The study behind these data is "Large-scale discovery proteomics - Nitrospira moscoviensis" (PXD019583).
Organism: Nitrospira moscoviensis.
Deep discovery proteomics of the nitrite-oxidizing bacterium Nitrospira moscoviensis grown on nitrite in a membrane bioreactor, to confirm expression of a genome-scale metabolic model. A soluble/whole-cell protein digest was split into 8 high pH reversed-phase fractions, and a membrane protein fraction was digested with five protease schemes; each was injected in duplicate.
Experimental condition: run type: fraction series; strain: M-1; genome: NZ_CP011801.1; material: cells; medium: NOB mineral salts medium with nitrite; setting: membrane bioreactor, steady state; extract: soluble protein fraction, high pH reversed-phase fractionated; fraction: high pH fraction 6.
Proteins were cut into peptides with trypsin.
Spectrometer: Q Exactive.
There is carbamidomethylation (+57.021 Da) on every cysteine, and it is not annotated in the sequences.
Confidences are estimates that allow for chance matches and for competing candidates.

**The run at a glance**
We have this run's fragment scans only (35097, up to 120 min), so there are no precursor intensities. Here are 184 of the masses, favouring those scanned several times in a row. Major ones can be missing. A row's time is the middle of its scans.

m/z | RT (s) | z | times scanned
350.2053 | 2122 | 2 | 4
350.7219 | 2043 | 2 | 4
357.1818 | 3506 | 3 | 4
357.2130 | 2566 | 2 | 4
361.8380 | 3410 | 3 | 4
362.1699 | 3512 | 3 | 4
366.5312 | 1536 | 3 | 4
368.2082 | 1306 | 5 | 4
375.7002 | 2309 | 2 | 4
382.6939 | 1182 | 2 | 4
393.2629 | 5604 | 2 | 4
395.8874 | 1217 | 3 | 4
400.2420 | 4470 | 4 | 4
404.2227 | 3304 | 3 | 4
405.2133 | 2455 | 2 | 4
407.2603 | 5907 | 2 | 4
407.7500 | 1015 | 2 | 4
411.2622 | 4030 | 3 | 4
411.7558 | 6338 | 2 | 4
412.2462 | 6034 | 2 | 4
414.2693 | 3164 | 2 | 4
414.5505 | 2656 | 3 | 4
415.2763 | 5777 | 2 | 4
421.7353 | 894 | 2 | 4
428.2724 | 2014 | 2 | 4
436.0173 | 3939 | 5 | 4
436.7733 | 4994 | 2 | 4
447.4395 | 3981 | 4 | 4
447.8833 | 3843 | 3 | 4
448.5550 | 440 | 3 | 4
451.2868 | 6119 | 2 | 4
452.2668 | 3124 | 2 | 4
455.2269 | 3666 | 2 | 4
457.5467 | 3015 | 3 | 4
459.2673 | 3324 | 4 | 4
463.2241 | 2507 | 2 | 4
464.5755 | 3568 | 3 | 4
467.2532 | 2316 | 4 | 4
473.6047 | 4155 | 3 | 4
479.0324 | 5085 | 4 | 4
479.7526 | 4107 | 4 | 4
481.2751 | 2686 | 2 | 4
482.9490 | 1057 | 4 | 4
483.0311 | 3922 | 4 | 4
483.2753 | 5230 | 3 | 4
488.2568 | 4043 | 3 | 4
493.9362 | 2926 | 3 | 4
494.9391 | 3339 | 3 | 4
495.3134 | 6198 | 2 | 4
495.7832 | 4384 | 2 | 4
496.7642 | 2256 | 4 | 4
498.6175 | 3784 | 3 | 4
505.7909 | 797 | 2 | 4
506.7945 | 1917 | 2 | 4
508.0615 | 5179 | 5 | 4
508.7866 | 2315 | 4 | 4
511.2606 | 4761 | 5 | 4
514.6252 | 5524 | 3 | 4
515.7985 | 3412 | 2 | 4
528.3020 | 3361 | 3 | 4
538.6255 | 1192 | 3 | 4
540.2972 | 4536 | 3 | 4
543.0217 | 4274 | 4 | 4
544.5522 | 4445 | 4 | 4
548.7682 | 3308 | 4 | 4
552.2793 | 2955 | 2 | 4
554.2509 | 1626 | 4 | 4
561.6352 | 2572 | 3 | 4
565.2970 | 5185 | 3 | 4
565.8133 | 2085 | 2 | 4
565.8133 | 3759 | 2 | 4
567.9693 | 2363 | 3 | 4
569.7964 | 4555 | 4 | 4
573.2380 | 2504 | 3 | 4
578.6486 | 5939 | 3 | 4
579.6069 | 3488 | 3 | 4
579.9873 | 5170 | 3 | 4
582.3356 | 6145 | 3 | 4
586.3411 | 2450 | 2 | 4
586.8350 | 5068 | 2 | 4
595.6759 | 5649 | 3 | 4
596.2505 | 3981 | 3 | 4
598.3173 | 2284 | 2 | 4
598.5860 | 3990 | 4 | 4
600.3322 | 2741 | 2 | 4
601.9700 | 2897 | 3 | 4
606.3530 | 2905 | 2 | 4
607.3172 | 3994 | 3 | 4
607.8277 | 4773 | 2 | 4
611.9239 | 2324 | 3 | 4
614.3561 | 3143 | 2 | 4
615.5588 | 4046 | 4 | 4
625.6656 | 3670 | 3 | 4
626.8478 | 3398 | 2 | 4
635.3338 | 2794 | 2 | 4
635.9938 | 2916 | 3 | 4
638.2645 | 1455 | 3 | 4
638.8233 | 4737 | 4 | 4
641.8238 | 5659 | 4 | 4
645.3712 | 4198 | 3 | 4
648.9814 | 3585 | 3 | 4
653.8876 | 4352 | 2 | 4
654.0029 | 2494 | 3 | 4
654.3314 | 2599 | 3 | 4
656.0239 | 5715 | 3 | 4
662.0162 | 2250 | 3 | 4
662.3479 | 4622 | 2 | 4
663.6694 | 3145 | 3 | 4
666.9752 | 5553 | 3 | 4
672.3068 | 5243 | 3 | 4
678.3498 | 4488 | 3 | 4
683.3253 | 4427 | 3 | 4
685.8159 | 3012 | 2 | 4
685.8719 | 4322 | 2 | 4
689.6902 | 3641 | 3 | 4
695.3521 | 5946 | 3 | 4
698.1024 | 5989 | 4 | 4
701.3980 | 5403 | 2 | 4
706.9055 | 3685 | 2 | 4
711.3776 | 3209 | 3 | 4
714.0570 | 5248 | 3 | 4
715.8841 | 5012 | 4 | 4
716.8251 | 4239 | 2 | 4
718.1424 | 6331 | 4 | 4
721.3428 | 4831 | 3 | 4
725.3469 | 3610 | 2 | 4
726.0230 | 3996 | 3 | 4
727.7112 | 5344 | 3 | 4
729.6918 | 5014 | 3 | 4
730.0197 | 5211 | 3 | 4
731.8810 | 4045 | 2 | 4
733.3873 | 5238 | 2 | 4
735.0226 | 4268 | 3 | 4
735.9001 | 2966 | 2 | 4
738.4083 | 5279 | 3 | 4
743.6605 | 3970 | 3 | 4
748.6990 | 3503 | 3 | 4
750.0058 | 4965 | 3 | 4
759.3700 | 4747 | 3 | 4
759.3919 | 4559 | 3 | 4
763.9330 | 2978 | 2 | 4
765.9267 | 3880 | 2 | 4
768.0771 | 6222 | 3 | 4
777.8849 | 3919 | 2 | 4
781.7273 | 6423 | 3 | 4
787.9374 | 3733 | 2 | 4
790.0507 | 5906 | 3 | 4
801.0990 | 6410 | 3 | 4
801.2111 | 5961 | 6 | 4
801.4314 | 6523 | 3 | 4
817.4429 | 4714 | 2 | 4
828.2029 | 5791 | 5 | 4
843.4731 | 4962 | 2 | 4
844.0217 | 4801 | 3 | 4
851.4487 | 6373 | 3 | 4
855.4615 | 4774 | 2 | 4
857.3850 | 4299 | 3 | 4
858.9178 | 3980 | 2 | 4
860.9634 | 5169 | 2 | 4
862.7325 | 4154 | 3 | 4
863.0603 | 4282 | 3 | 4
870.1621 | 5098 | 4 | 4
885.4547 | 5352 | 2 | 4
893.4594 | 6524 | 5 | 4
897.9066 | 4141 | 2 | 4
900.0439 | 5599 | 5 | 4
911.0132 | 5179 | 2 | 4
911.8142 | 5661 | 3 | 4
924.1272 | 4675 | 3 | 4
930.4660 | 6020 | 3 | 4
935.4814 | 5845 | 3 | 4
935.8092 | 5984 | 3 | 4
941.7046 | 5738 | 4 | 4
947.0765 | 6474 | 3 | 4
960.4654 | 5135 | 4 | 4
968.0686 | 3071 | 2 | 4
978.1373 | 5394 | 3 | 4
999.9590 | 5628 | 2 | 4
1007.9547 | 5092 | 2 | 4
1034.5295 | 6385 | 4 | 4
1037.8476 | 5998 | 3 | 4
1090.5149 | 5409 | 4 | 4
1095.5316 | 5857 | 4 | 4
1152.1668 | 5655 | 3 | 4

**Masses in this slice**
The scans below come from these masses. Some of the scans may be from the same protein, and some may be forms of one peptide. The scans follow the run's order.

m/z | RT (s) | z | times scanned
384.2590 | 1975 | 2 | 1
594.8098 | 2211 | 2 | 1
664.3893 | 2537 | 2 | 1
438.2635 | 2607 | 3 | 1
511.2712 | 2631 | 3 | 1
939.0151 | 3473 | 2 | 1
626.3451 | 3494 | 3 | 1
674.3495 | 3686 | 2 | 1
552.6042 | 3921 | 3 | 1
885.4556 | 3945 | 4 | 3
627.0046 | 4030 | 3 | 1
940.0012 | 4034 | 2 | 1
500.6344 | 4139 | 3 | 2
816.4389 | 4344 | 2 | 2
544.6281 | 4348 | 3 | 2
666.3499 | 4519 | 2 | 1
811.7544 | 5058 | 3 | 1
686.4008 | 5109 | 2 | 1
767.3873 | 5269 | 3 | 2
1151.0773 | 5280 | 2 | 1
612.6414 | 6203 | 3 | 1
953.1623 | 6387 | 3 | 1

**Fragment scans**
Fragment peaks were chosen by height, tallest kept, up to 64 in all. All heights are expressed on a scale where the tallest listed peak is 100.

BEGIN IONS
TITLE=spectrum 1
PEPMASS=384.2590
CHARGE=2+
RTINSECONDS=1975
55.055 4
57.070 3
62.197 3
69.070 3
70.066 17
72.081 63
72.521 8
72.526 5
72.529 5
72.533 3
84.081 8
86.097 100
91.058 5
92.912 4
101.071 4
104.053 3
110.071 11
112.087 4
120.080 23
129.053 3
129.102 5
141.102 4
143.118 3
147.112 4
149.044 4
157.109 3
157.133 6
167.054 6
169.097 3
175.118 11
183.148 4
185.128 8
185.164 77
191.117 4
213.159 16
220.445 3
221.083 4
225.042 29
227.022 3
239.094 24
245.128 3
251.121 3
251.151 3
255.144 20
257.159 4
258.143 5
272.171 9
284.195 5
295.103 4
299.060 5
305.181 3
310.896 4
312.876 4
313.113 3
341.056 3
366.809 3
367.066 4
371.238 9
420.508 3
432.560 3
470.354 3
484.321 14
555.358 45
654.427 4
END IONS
Peak assignments:
ion	m/z
y1 +R	175.118
y2 +P	272.171
y3 +V	371.238
y4 +I	484.321
y5 +A	555.358
y6 +V	654.427
b2 +LV	213.159
b3 +A	284.195
y1-18	157.109
y2-17	255.144
a2	185.164
int. AI-28	157.133
int. AI	185.128
immonium P	70.066
immonium V	72.081
immonium L/I	86.097
immonium R-17	112.087
Proposed sequence: LVAIVPR - firm
Protein: Hydrogenase maturation protein (hypE, A0A088NNR9)

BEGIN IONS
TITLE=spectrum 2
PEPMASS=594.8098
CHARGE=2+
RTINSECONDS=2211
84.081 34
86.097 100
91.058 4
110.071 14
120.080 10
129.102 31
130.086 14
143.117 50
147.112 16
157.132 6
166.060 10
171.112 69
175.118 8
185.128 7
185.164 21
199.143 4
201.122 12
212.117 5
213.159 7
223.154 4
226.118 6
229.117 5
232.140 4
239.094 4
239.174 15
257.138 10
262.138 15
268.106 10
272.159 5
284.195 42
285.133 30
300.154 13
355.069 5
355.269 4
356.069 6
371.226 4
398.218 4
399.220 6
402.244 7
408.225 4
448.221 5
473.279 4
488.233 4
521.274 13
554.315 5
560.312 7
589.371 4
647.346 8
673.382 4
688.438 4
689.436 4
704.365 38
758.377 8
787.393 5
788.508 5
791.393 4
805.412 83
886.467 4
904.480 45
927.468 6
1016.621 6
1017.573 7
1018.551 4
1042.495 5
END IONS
Peak assignments:
ion	m/z
y1 +K	147.112
y2 +D	262.138
y4 +PE	488.233
y6 +RF	791.393
y7 +I	904.480
y8^2 +H	521.274
b2 +FH	285.133
b3 +I	398.218
b4 +R	554.315
b7 +FPE	927.468
b8 +D	1042.495
y1-18	129.102
y1-17	130.086
y7-18	886.467
a2	257.138
immonium K-17	84.081
immonium L/I	86.097
immonium H	110.071
immonium F	120.080
Proposed sequence: FHIRFPEDK - firm
Protein: NIL domain-containing protein (NITMOv2_2401, A0A0K2GCX8)
Another precursor seems to contribute: VAIVTGSSAGIGR [z=2] - b2 171.112, y1 175.118, y2 232.140, b3 284.195, y4 402.244, y5 473.279, y6 560.312, y7 647.346, y8 704.365, y9 805.412

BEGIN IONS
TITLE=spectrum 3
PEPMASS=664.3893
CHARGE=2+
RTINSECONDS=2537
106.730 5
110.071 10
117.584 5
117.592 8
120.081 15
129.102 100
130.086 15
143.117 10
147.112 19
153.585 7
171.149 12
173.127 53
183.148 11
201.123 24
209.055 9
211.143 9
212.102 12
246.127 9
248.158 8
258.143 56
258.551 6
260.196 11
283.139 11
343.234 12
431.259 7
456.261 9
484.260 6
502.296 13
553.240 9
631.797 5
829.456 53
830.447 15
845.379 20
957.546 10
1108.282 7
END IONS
Peak assignments:
ion	m/z
y1 +K	147.112
y2 +L	260.196
y4 +GN	431.259
y5 +A	502.296
y8 +PMV	829.456
y9 +K	957.546
b2 +SI	201.123
b3 +G	258.143
y1-18	129.102
y1-17	130.086
a2	173.127
int. KPMV	456.261
Proposed sequence: SIGLKPMVAGNLK - firm
Protein: Oxidoreductase domain protein (NITMOv2_3407, A0A0K2GG17)

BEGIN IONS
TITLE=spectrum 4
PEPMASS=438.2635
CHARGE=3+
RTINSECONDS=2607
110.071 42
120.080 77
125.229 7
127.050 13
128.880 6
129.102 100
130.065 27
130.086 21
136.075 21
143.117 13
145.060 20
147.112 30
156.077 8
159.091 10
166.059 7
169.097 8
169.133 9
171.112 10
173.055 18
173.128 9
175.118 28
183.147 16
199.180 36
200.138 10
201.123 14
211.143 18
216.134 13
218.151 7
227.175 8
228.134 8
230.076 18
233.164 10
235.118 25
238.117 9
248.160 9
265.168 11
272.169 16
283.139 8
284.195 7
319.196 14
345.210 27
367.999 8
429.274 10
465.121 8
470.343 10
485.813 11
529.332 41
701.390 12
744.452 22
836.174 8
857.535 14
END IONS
Peak assignments:
ion	m/z
y1 +K	147.112
y2 +A	218.151
y3 +T	319.196
y5 +PL	529.332
y5^2	265.168
y7 +SK	744.452
y8 +L	857.535
y8^2	429.274
y9^2 +I	485.813
b2 +DG	173.055
b3 +G	230.076
y1-18	129.102
y1-17	130.086
y2-18	200.138
y2-17	201.123
a2	145.060
int. GGL	228.134
int. GLI	284.195
Proposed sequence: DGGLILSKPLTAK - firm
Protein: Acetylglutamate kinase (argB, A0A0K2G6U8)

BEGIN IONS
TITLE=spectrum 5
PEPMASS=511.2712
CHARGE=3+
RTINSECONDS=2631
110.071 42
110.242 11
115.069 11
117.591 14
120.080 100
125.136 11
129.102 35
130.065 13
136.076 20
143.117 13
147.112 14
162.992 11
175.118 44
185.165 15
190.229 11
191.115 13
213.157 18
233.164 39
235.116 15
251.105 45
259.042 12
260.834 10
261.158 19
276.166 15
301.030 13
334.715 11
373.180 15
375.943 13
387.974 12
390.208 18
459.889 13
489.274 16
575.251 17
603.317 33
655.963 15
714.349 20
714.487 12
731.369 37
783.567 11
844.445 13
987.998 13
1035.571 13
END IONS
Peak assignments:
ion	m/z
y1 +R	175.118
y2 +T	276.166
y3 +N	390.208
y4 +V	489.274
y5 +N	603.317
y6 +Q	731.369
y7 +I	844.445
b5	575.251
y3-17	373.180
y6-17	714.349
a2	191.115
immonium F	120.080
Proposed sequence: FANNQIIQNVNTR - firm
Protein: Putative Peptidase U62, TldE-like (NITMOv2_4830, A0A0K2GJR6)

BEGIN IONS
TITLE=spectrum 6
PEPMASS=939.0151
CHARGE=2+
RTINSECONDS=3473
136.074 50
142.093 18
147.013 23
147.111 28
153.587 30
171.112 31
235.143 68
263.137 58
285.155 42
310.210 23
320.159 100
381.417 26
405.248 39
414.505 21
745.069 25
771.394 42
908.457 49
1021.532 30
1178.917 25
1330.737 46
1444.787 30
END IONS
Peak assignments:
ion	m/z
y1 +K	147.111
y8	771.394
y9 +H	908.457
y10 +I	1021.532
y13 +PVI	1330.737
y14 +N	1444.787
b2 +YV	263.137
b3 +G	320.159
a2	235.143
int. GI	171.112
int. GIN	285.155
int. PVI	310.210
immonium Y	136.074
Proposed sequence: YVGINPVIIHGGGPQIDK - good
Protein: Acetylglutamate kinase (argB, A0A0K2G6U8)

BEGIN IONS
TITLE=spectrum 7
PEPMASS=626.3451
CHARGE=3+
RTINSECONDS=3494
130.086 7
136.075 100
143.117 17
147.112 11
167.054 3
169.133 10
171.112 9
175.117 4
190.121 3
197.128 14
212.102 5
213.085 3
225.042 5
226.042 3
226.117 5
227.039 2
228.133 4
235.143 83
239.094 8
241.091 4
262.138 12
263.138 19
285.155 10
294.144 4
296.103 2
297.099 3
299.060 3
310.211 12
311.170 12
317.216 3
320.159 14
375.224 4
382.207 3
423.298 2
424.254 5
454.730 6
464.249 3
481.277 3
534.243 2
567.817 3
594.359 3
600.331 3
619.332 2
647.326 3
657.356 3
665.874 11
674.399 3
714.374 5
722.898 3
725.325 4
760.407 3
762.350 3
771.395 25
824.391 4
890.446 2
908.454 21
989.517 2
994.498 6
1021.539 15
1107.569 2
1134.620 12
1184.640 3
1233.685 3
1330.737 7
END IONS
Same neutral mass as scan 6, at another charge and at about the same time. The peaks in common include scan 6's b2, b3, y1, y8, y9, y10 and y13.
Peak assignments:
ion	m/z
y1 +K	147.112
y2 +D	262.138
y3 +I	375.224
y5 +PQ	600.331
y6 +G	657.356
y7 +G	714.374
y8 +G	771.395
y9 +H	908.454
y9^2	454.730
y10 +I	1021.539
y11 +I	1134.620
y11^2	567.817
y12 +V	1233.685
y13 +P	1330.737
y13^2	665.874
y14^2 +N	722.898
b2 +YV	263.138
b3 +G	320.159
y1-17	130.086
y9-18	890.446
a2	235.143
int. GI-28	143.117
int. PV-28	169.133
int. GI	171.112
int. PV	197.128
int. NP	212.102
int. PQ	226.117
int. IN	228.133
int. GIN	285.155
int. PVI	310.211
int. NPV	311.170
int. GINP	382.207
int. PVII	423.298
int. INPV	424.254
immonium Y	136.075
Proposed sequence: YVGINPVIIHGGGPQIDK - firm
Protein: Acetylglutamate kinase (argB, A0A0K2G6U8)

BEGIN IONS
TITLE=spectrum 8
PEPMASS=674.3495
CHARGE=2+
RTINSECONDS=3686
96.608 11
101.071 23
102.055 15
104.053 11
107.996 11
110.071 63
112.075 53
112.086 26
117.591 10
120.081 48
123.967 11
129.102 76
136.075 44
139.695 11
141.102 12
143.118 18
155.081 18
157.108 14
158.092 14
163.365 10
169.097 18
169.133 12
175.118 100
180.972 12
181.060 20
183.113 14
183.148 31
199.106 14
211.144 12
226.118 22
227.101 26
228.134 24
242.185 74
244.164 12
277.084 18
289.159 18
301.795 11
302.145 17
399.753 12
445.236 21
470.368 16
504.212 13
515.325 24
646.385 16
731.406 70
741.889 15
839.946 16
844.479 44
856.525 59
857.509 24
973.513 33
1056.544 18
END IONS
Peak assignments:
ion	m/z
y1 +R	175.118
y2 +N	289.159
y4 +LI	515.325
y6 +TD	731.406
y7 +I	844.479
y8 +E	973.513
b2 +IN	228.134
b4 +M[Oxidation]E	504.212
y1-18	157.108
y1-17	158.092
immonium E	102.055
immonium M	104.053
immonium R-17	112.086
Proposed sequence: INM[Oxidation]EITDLINR - firm
Protein: Acetylglutamate kinase (argB, A0A0K2G6U8)

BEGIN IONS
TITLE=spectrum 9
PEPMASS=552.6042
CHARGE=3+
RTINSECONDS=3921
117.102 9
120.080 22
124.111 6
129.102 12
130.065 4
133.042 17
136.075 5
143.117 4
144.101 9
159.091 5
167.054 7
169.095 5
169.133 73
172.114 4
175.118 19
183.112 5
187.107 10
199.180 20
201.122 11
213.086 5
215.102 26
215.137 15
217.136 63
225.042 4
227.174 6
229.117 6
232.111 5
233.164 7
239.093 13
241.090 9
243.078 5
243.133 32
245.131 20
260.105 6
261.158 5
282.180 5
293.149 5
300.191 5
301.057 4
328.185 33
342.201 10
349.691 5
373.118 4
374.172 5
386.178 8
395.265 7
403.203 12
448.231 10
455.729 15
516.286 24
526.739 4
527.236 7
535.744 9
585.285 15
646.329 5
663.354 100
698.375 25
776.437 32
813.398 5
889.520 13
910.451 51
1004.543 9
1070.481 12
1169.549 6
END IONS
Peak assignments:
ion	m/z
y1 +R	175.118
y3 +CL	448.231
y4 +H	585.285
y4^2	293.149
y5 +I	698.375
y5^2	349.691
y6 +D	813.398
y7 +P	910.451
y7^2	455.729
y8 +C	1070.481
y8^2	535.744
y9 +V	1169.549
b2 +LM	245.131
y8-18^2	526.739
y8-17^2	527.236
a2	217.136
int. LEV	342.201
int. CPD	373.118
int. MLE	374.172
immonium C(cam)	133.042
Proposed sequence: LMLEVCPDIHCLR - firm
Protein: Hydrogenase maturation protein (hypE, A0A088NNR9)

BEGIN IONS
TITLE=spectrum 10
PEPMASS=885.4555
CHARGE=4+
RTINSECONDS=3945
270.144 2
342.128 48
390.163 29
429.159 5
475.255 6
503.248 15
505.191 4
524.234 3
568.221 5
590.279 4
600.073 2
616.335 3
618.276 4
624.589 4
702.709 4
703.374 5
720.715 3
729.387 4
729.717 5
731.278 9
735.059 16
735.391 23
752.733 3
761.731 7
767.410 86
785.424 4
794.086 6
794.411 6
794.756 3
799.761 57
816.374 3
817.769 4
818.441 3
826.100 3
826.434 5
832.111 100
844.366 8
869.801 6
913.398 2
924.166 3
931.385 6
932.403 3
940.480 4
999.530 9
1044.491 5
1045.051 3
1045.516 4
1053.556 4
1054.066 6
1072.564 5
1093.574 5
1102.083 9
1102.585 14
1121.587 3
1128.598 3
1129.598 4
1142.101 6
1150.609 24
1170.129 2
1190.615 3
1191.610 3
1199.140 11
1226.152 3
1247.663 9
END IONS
Peak assignments:
ion	m/z
y10	940.480
y21^2	1053.556
y21^3	702.709
y22^2 +P	1102.083
y22^3	735.059
y23^2 +P	1150.609
y23^3	767.410
y24^2 +P	1199.140
y24^3	799.761
y25^2 +P	1247.663
y25^3	832.111
y26^3 +L	869.801
y27^3 +Y	924.166
y29^3 +PE	999.530
b9	1044.491
y21-17^2	1045.051
y22-17^2	1093.574
y23-17^2	1142.101
y24-17^2	1190.615
b5-18	524.234
b8-18	913.398
int. PTA	270.144
int. PED	342.128
int. PEY	390.163
int. SPED	429.159
int. PEYL	503.248
int. DPEY	505.191
int. PEDPE	568.221
y22^3 13C	735.391
y21^2 13C	1054.066
y22^2 13C	1102.585
Proposed sequence: LSPEDPEYLPPPPPTAFPARPTARPETAAAGPAR via the M+1 peak - good
Protein: Putative Peptidase U62, TldE-like (NITMOv2_4830, A0A0K2GJR6)

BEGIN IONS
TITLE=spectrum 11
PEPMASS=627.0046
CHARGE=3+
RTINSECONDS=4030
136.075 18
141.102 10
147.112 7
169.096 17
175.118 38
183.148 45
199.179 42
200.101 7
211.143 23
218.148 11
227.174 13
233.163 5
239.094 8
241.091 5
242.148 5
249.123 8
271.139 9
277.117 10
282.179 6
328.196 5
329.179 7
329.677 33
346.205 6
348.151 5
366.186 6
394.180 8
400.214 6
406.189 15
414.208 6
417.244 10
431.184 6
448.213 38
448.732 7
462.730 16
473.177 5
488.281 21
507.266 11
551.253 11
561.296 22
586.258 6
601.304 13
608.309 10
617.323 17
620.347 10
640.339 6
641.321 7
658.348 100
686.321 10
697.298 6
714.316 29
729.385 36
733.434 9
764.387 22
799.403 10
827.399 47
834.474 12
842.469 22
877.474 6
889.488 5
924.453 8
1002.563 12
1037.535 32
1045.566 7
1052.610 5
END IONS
Peak assignments:
ion	m/z
y1 +R	175.118
y4 +GTD	448.213
y5 +I	561.296
y6 +P	658.348
y6^2	329.677
y7 +A	729.385
y8 +I	842.469
y10 +PI	1052.610
b2 +LQ	242.148
b5 +GDH	551.253
b6 +Y	714.316
b7 +I	827.399
b7^2	414.208
b8 +P	924.453
b8^2	462.730
b9 +I	1037.535
y4-17	431.184
y6-18	640.339
y6-17	641.321
a6	686.321
a7	799.403
int. AP-28	141.102
int. AP	169.096
int. IP-28	183.148
int. IP	211.143
int. IAP	282.179
int. GDHY	473.177
immonium Y	136.075
Proposed sequence: LQGDHYIPIIAPIGTDR - firm
Protein: Acetylglutamate kinase (argB, A0A0K2G6U8)
Another precursor seems to contribute: LLAANHLTPAIFEAAQAK [z=3] - y1 147.112, y2 218.148, b2 227.174, y3 346.205, y4 417.244, y5 488.281, y6 617.323, b6 620.347, b7 733.434, y7 764.387, b8 834.474, y8 877.474, b10 1002.563, y10 1045.566

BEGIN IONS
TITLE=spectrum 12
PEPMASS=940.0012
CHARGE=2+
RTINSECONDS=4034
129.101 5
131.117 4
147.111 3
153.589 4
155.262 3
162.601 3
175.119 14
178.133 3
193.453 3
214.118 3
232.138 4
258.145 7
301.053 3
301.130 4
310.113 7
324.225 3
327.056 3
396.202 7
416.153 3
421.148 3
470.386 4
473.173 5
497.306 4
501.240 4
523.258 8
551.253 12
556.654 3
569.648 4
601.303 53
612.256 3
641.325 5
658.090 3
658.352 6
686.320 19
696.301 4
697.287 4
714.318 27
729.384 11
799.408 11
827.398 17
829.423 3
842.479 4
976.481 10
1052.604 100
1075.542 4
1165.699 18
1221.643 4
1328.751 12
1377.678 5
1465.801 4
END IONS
The same neutral mass as scan 11, at another charge and at about the same time. The peaks in common include that scan's b5, b6, b7, y1, y6, y7, y8 and y10.
Peak assignments:
ion	m/z
y1 +R	175.119
y6	658.352
y7 +A	729.384
y8 +I	842.479
y10 +PI	1052.604
y11 +I	1165.699
y12 +Y	1328.751
y13 +H	1465.801
b5	551.253
b6 +Y	714.318
b7 +I	827.398
b11	1221.643
y6-17	641.325
b6-18	696.301
b6-17	697.287
a5	523.258
a6	686.320
a7	799.408
int. HY	301.130
int. GDH	310.113
int. IPI	324.225
int. DHY	416.153
int. GDHY	473.173
Proposed sequence: LQGDHYIPIIAPIGTDR - firm
Protein: Acetylglutamate kinase (argB, A0A0K2G6U8)
Another precursor seems to contribute: SGLMNSNTVFLDPNTNR [z=2] - b3 258.145, y5 601.303, y8 976.481, y9 1075.542, y12 1377.678

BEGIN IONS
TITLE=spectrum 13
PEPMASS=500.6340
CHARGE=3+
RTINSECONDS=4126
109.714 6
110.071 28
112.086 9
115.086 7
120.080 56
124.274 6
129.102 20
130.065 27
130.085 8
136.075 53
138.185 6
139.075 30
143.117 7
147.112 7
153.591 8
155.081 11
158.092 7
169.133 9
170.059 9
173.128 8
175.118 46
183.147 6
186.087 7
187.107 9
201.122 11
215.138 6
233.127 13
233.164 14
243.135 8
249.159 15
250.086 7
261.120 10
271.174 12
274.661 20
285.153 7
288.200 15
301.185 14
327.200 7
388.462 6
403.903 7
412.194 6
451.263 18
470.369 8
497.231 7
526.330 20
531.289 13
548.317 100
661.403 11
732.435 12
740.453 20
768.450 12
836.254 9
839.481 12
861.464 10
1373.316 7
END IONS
Peak assignments:
ion	m/z
y1 +R	175.118
y2 +I	288.200
y3 +Y	451.263
y4 +P	548.317
y4^2	274.661
y5 +L	661.403
y6 +A	732.435
y7 +E	861.464
b5	526.330
b7 +IE	768.450
b8 +A	839.481
y1-17	158.092
y2-17	271.174
y4-17	531.289
int. AN	186.087
int. PY-28	233.127
int. PY	261.120
int. ANV	285.153
int. NVL	327.200
immonium R-17	112.086
immonium Y	136.075
Proposed sequence: KANVLIEALPYIR - firm
Protein: Acetylglutamate kinase (argB, A0A0K2G6U8)

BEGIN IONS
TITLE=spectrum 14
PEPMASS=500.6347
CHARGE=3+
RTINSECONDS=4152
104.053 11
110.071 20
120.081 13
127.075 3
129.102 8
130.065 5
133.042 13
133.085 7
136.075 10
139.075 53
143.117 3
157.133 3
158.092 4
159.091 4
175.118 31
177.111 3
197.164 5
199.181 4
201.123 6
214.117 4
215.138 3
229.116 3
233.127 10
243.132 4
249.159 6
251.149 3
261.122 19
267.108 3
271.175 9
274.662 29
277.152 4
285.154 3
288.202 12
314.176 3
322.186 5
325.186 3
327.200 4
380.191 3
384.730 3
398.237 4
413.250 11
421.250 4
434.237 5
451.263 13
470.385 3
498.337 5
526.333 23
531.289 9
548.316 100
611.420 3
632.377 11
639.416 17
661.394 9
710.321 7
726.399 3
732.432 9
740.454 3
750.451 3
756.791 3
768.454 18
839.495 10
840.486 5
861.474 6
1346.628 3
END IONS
Same precursor as scan 13 and at about the same time. Shared peaks include scan 13's y1, y2, y3, y4, y4^2, y5, y6 and y7.
Peak assignments:
ion	m/z
y1 +R	175.118
y2 +I	288.202
y3 +Y	451.263
y4 +P	548.316
y4^2	274.662
y5 +L	661.394
y6 +A	732.432
y7 +E	861.474
b3 +KAN	314.176
b4 +V	413.250
b5 +L	526.333
b6 +I	639.416
b7 +E	768.454
b7^2	384.730
b8 +A	839.495
y1-17	158.092
y2-17	271.175
y3-17	434.237
y4-17	531.289
b7-18	750.451
a5	498.337
a6	611.420
int. NV	214.117
int. IE-28	215.138
int. PY-28	233.127
int. IE	243.132
int. YI-28	249.159
int. PY	261.122
int. YI	277.152
int. ANV	285.154
int. NVL	327.200
int. ANVL	398.237
immonium Y	136.075
Proposed sequence: KANVLIEALPYIR - firm
Protein: Acetylglutamate kinase (argB, A0A0K2G6U8)

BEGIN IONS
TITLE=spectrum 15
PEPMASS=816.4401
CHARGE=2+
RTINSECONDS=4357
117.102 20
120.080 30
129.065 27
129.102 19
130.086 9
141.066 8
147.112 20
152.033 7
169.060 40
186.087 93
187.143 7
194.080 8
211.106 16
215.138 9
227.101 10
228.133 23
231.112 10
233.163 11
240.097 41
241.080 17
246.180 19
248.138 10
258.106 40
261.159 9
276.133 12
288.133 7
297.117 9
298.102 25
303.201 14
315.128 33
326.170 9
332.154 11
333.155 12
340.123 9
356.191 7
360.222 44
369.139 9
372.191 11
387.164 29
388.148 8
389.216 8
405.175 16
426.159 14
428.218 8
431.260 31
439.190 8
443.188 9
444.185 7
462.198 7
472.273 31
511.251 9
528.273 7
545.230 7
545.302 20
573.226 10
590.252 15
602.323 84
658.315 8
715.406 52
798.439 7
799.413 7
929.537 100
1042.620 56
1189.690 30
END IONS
Peak assignments:
ion	m/z
y1 +K	147.112
y2 +V	246.180
y3 +G	303.201
y4 +G	360.222
y5 +A	431.260
y6 +N	545.302
y7 +G	602.323
y8 +L	715.406
y10 +LT	929.537
y11 +I	1042.620
y12 +F	1189.690
b2 +GQ	186.087
b3 +E	315.128
b4 +Q	443.188
b5 +F	590.252
y1-18	129.102
y1-17	130.086
y6-17	528.273
y9-18	798.439
b2-17	169.060
b3-18	297.117
b3-17	298.102
b4-17	426.159
b5-17	573.226
int. AG	129.065
int. LT-28	187.143
int. LT	215.138
int. FI-28	233.163
int. QE-18	240.097
int. QF-28	248.138
int. QE	258.106
int. FI	261.159
int. QF	276.133
int. LGNA	356.191
int. EQF-18	387.164
int. QFI	389.216
int. EQF	405.175
immonium F	120.080
Proposed sequence: GQEQFILTLGNAGGVK - firm
Protein: Cytoskeleton protein RodZ-like C-terminal domain-containing protein (NITMOv2_3687, A0A0K2GGV8)

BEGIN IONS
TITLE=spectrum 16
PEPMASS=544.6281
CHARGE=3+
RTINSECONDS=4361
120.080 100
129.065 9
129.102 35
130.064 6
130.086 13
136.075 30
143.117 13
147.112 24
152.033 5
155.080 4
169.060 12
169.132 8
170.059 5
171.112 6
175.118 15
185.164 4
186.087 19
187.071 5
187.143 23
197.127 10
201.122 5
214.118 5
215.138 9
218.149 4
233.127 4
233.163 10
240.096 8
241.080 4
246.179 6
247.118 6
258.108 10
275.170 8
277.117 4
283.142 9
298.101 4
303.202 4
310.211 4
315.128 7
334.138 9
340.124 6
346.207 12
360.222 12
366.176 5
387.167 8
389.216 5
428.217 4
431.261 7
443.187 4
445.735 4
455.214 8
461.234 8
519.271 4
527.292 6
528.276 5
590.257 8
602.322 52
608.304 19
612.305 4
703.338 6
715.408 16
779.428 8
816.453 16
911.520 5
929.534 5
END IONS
The same neutral mass as scan 15, in a different charge state and at about the same time. Recurring here: scan 15's y1, y2, y3, y4, y5, y7, y8 and y10.
Peak assignments:
ion	m/z
y1 +K	147.112
y2 +V	246.179
y3 +G	303.202
y4 +G	360.222
y5 +A	431.261
y7 +GN	602.322
y8 +L	715.408
y9 +T	816.453
y10 +L	929.534
b2 +GQ	186.087
b3 +E	315.128
b4 +Q	443.187
b5 +F	590.257
b6 +I	703.338
y1-18	129.102
y1-17	130.086
y6-17	528.276
y10-18	911.520
b2-17	169.060
b3-17	298.101
int. AG	129.065
int. LG-28	143.117
int. LG	171.112
int. LT-28	187.143
int. LT-18	197.127
int. GGV	214.118
int. LT	215.138
int. QE-18	240.096
int. QE	258.108
int. QFI	389.216
immonium F	120.080
Proposed sequence: GQEQFILTLGNAGGVK - firm
Protein: Cytoskeleton protein RodZ-like C-terminal domain-containing protein (NITMOv2_3687, A0A0K2GGV8)

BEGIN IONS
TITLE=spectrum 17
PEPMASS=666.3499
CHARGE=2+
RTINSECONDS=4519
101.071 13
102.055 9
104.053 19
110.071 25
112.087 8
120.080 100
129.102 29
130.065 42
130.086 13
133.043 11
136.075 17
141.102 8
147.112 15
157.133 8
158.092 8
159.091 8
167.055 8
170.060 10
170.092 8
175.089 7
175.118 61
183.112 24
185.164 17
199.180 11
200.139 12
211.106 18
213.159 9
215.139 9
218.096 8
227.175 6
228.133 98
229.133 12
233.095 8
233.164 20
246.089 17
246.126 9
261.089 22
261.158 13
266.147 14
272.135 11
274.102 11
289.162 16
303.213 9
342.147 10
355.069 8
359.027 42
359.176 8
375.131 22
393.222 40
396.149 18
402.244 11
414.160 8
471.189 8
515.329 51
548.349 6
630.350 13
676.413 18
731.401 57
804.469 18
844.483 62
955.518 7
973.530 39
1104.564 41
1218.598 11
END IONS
Relative to scan 8, the neutral mass is about 16.00 Da lighter. Recurring here: scan 8's b2, y1, y2, y4, y6, y7 and y8.
Peak assignments:
ion	m/z
y1 +R	175.118
y2 +N	289.162
y3 +I	402.244
y4 +L	515.329
y5 +D	630.350
y6 +T	731.401
y7 +I	844.483
y8 +E	973.530
y9 +M	1104.564
y10 +N	1218.598
b2 +IN	228.133
b3 +M	359.176
y1-17	158.092
y2-17	272.135
y8-18	955.518
b2-17	211.106
b3-17	342.147
b4-17	471.189
a2	200.139
int. LI-28	199.180
int. IT	215.139
int. NM-28	218.096
int. LI	227.175
int. ME-28	233.095
int. NM	246.089
int. ME	261.089
int. NME	375.131
immonium E	102.055
immonium M	104.053
immonium R-17	112.087
Proposed sequence: INMEITDLINR - firm
Protein: Acetylglutamate kinase (argB, A0A0K2G6U8)

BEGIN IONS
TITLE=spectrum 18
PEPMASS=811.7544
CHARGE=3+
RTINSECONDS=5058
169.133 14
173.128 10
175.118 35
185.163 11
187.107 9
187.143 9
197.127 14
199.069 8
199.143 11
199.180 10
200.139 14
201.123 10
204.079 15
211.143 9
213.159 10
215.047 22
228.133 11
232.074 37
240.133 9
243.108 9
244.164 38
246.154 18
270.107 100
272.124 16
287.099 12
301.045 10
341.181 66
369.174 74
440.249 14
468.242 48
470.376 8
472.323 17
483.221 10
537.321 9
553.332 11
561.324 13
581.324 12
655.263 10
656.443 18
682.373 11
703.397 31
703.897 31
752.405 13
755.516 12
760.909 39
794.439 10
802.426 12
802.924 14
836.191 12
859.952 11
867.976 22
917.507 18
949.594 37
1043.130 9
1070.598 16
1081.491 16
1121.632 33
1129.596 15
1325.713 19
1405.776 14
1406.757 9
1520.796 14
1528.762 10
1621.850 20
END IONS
Peak assignments:
ion	m/z
y1 +R	175.118
y2 +A	246.154
y4 +LL	472.323
y6 +AI	656.443
y7 +V	755.516
y9 +HG	949.594
y11 +GD	1121.632
y11^2	561.324
y14 +GNI	1405.776
y14^2	703.397
y15 +N[Deamidated]	1520.796
y15^2	760.909
y16 +T	1621.850
y17^2 +I	867.976
y18^2 +V	917.507
b2 +AC	232.074
y15-17^2	752.405
y16-18^2	802.426
y16-17^2	802.924
a2	204.079
int. GVA	228.133
int. PGD	270.107
int. GDV	272.124
int. N[Deamidated]GN	287.099
int. PGDV	369.174
int. PGDVV	468.242
int. PGDVVI	581.324
y14^2 13C	703.897
Proposed sequence: ACPGDVVITN[Deamidated]GNIGDHGVAILLAR - good
Protein: Hydrogenase maturation protein (hypE, A0A088NNR9)

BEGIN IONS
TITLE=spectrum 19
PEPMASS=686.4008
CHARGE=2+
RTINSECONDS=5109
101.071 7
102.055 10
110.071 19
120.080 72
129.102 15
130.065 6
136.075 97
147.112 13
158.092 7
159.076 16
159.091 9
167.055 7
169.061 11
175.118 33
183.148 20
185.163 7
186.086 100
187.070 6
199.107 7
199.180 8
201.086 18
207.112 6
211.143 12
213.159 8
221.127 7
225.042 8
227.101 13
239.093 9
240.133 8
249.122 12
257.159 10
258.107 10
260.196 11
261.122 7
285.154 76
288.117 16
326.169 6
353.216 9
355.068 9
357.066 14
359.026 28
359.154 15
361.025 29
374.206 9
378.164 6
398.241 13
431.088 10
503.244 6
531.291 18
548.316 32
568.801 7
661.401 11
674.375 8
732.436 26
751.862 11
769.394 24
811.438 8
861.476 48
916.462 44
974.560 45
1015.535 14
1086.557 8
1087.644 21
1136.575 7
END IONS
Compared with scan 13, the neutral mass is about 128.09 Da lighter. Recurring here: that scan's y1, y4, y5, y6 and y7. Moved by the same mass: scan 13's b5 to 398.241 (b4 here).
Peak assignments:
ion	m/z
y1 +R	175.118
y4 +PYI	548.316
y5 +L	661.401
y6 +A	732.436
y7 +E	861.476
y8 +I	974.560
y9 +L	1087.644
b2 +AN	186.086
b3 +V	285.154
b4 +L	398.241
y4-17	531.291
b2-17	169.061
a2	158.092
a3	257.159
int. LP-28	183.148
int. VL-28	185.163
int. EA	201.086
int. LP	211.143
int. VL	213.159
int. PY	261.122
int. LPY	374.206
immonium E	102.055
immonium Y	136.075
Proposed sequence: ANVLIEALPYIR - firm
Protein: Acetylglutamate kinase (argB, A0A0K2G6U8)
Another precursor seems to contribute: TGEAVFGYLFNR [z=2] - b2 159.076, b3 288.117, b4 359.154, y6 769.394, y7 916.462, y8 1015.535

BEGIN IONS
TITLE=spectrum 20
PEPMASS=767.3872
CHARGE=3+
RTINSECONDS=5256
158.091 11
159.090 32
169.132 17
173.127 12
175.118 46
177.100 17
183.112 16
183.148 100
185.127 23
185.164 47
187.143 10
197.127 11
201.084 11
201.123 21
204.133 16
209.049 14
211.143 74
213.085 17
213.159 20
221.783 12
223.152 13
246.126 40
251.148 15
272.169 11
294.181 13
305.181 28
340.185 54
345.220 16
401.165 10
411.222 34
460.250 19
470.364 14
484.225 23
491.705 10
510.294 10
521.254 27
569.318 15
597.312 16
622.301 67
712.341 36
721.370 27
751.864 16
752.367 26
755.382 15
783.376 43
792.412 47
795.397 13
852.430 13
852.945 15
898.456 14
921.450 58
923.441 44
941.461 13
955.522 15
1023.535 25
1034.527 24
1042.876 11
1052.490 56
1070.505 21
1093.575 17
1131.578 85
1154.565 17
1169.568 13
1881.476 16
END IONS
Peak assignments:
ion	m/z
y2 +GK	204.133
y3 +T	305.181
y5 +SE	521.254
y6 +T	622.301
y7 +V	721.370
y8 +A	792.412
y9 +E	921.450
y10 +L	1034.527
y11 +P	1131.578
y16^2	852.430
b4	484.225
b5 +L	597.312
b6 +D	712.341
b7 +A	783.376
b9 +WT	1070.505
b10 +V	1169.568
b9-18	1052.490
a5	569.318
a7	755.382
int. PLE	340.185
int. PLEA	411.222
int. PLEAV	510.294
immonium W	159.090
Proposed sequence: AFQHLDAWTVPLEAVTSETGK - firm
Protein: Putative Peptidase U62, TldE-like (NITMOv2_4830, A0A0K2GJR6)

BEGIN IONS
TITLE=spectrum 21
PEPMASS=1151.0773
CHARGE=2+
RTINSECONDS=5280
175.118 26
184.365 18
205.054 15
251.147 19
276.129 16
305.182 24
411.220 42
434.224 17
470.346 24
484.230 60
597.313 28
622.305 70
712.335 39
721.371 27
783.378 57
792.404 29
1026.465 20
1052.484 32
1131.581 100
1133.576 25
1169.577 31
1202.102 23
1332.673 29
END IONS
Peak assignments:
ion	m/z
y3 +TGK	305.182
y4 +E	434.224
y6 +TS	622.305
y7 +V	721.371
y8 +A	792.404
y11 +PLE	1131.581
b4	484.230
b5 +L	597.313
b6 +D	712.335
b7 +A	783.378
b10 +WTV	1169.577
b9-18	1052.484
int. PLEA	411.220
Proposed sequence: AFQHLDAWTVPLEAVTSETGK via the M+1 peak - firm
Protein: Putative Peptidase U62, TldE-like (NITMOv2_4830, A0A0K2GJR6)

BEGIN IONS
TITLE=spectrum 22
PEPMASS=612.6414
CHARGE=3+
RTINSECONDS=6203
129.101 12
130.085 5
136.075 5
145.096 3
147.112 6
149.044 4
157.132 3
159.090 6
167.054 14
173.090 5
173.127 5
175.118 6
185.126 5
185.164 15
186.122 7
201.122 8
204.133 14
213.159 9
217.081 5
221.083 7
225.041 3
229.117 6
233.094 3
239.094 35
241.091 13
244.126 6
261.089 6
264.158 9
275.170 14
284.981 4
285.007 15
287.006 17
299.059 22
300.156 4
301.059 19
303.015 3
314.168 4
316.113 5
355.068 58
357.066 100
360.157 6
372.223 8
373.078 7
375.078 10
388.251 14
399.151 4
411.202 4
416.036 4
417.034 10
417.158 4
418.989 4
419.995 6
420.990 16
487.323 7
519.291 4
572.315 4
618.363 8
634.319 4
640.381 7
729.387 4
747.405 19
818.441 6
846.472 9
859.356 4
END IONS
Peak assignments:
ion	m/z
y1 +K	147.112
y2 +G	204.133
y3 +A	275.170
y4 +L	388.251
y5 +V	487.323
y6 +M	618.363
y7 +E	747.405
y8 +V	846.472
b2 +VT	201.122
y1-18	129.101
y1-17	130.085
y2-18	186.122
y7-18	729.387
b8-18	859.356
a2	173.127
Proposed sequence: VTDEATMEIVEMVLAGK - firm
Protein: Acetylglutamate kinase (argB, A0A0K2G6U8)

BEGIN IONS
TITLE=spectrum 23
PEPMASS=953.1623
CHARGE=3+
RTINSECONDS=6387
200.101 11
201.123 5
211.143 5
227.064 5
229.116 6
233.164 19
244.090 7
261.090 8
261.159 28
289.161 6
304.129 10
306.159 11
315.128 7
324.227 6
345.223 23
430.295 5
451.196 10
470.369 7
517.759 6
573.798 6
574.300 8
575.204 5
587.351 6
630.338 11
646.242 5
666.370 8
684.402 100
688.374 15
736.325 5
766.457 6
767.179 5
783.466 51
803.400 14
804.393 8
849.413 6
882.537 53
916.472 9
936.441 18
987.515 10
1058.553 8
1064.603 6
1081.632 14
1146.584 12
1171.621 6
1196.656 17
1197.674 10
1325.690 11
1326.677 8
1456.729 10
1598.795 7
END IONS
Peak assignments:
ion	m/z
y3 +GLR	345.223
y5 +LE	587.351
y6 +P	684.402
y7 +V	783.466
y8 +V	882.537
y10 +QA	1081.632
y11 +D	1196.656
y12 +E	1325.690
y13 +M	1456.729
y15 +AA	1598.795
b2 +LF	261.159
b8	936.441
b10 +PL	1146.584
y10-17	1064.603
b7-18	804.393
a2	233.164
int. QA	200.101
int. VE-28	201.123
int. PL	211.143
int. VE	229.116
int. DQ	244.090
int. ME	261.090
int. DQA	315.128
int. PLL	324.227
Proposed sequence: LFVEAFDNPLLAAMEDQAVVPLEGLR - firm
Protein: Hydrogenase maturation protein (hypE, A0A088NNR9)

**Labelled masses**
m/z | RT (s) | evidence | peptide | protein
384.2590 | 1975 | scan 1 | LVAIVPR | hypE
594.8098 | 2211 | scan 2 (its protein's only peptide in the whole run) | FHIRFPEDK | NIL domain-containing protein (A0A0K2GCX8) (rests on one peptide)
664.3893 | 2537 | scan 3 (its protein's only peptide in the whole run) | SIGLKPMVAGNLK | Oxidoreductase domain protein (A0A0K2GG17) (rests on one peptide)
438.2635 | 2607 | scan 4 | DGGLILSKPLTAK | argB
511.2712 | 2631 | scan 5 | FANNQIIQNVNTR | Putative Peptidase U62, TldE-like (A0A0K2GJR6)
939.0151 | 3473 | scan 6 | YVGINPVIIHGGGPQIDK | argB
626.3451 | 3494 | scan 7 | YVGINPVIIHGGGPQIDK | argB
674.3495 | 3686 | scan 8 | INM[Oxidation]EITDLINR | argB
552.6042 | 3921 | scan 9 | LMLEVCPDIHCLR | hypE
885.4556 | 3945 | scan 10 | LSPEDPEYLPPPPPTAFPARPTARPETAAAGPAR via the M+1 peak | Putative Peptidase U62, TldE-like (A0A0K2GJR6)
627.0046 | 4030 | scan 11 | LQGDHYIPIIAPIGTDR | argB
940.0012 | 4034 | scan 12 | LQGDHYIPIIAPIGTDR | argB
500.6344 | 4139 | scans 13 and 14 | KANVLIEALPYIR | argB
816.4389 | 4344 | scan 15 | GQEQFILTLGNAGGVK | Cytoskeleton protein RodZ-like C-terminal domain-containing protein (A0A0K2GGV8)
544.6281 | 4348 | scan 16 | GQEQFILTLGNAGGVK | Cytoskeleton protein RodZ-like C-terminal domain-containing protein (A0A0K2GGV8)
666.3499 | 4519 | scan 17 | INMEITDLINR | argB
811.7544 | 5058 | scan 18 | ACPGDVVITN[Deamidated]GNIGDHGVAILLAR | hypE
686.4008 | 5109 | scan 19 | ANVLIEALPYIR | argB
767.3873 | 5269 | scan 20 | AFQHLDAWTVPLEAVTSETGK | Putative Peptidase U62, TldE-like (A0A0K2GJR6)
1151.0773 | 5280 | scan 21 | AFQHLDAWTVPLEAVTSETGK via the M+1 peak | Putative Peptidase U62, TldE-like (A0A0K2GJR6)
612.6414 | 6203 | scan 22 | VTDEATMEIVEMVLAGK | argB
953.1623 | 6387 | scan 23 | LFVEAFDNPLLAAMEDQAVVPLEGLR | hypE

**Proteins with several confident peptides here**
- Scans 1, 9, 18 and 23: 4 peptides of Hydrogenase maturation protein (hypE, A0A088NNR9). These scans cover residues 49-74, 191-214, 236-248 and 303-309 of its 366 residues.
- Scans 4, 6, 7, 8, 11, 12, 13, 14, 17, 19 and 22: 7 peptides of Acetylglutamate kinase (argB, A0A0K2G6U8). These scans cover residues 7-19, 53-70, 87-114, 126-138 and 174-190 of its 298 residues.
- Scans 5, 10, 20 and 21: 3 peptides of Putative Peptidase U62, TldE-like (NITMOv2_4830, A0A0K2GJR6). These scans cover residues 49-61, 101-134 and 409-429 of its 448 residues.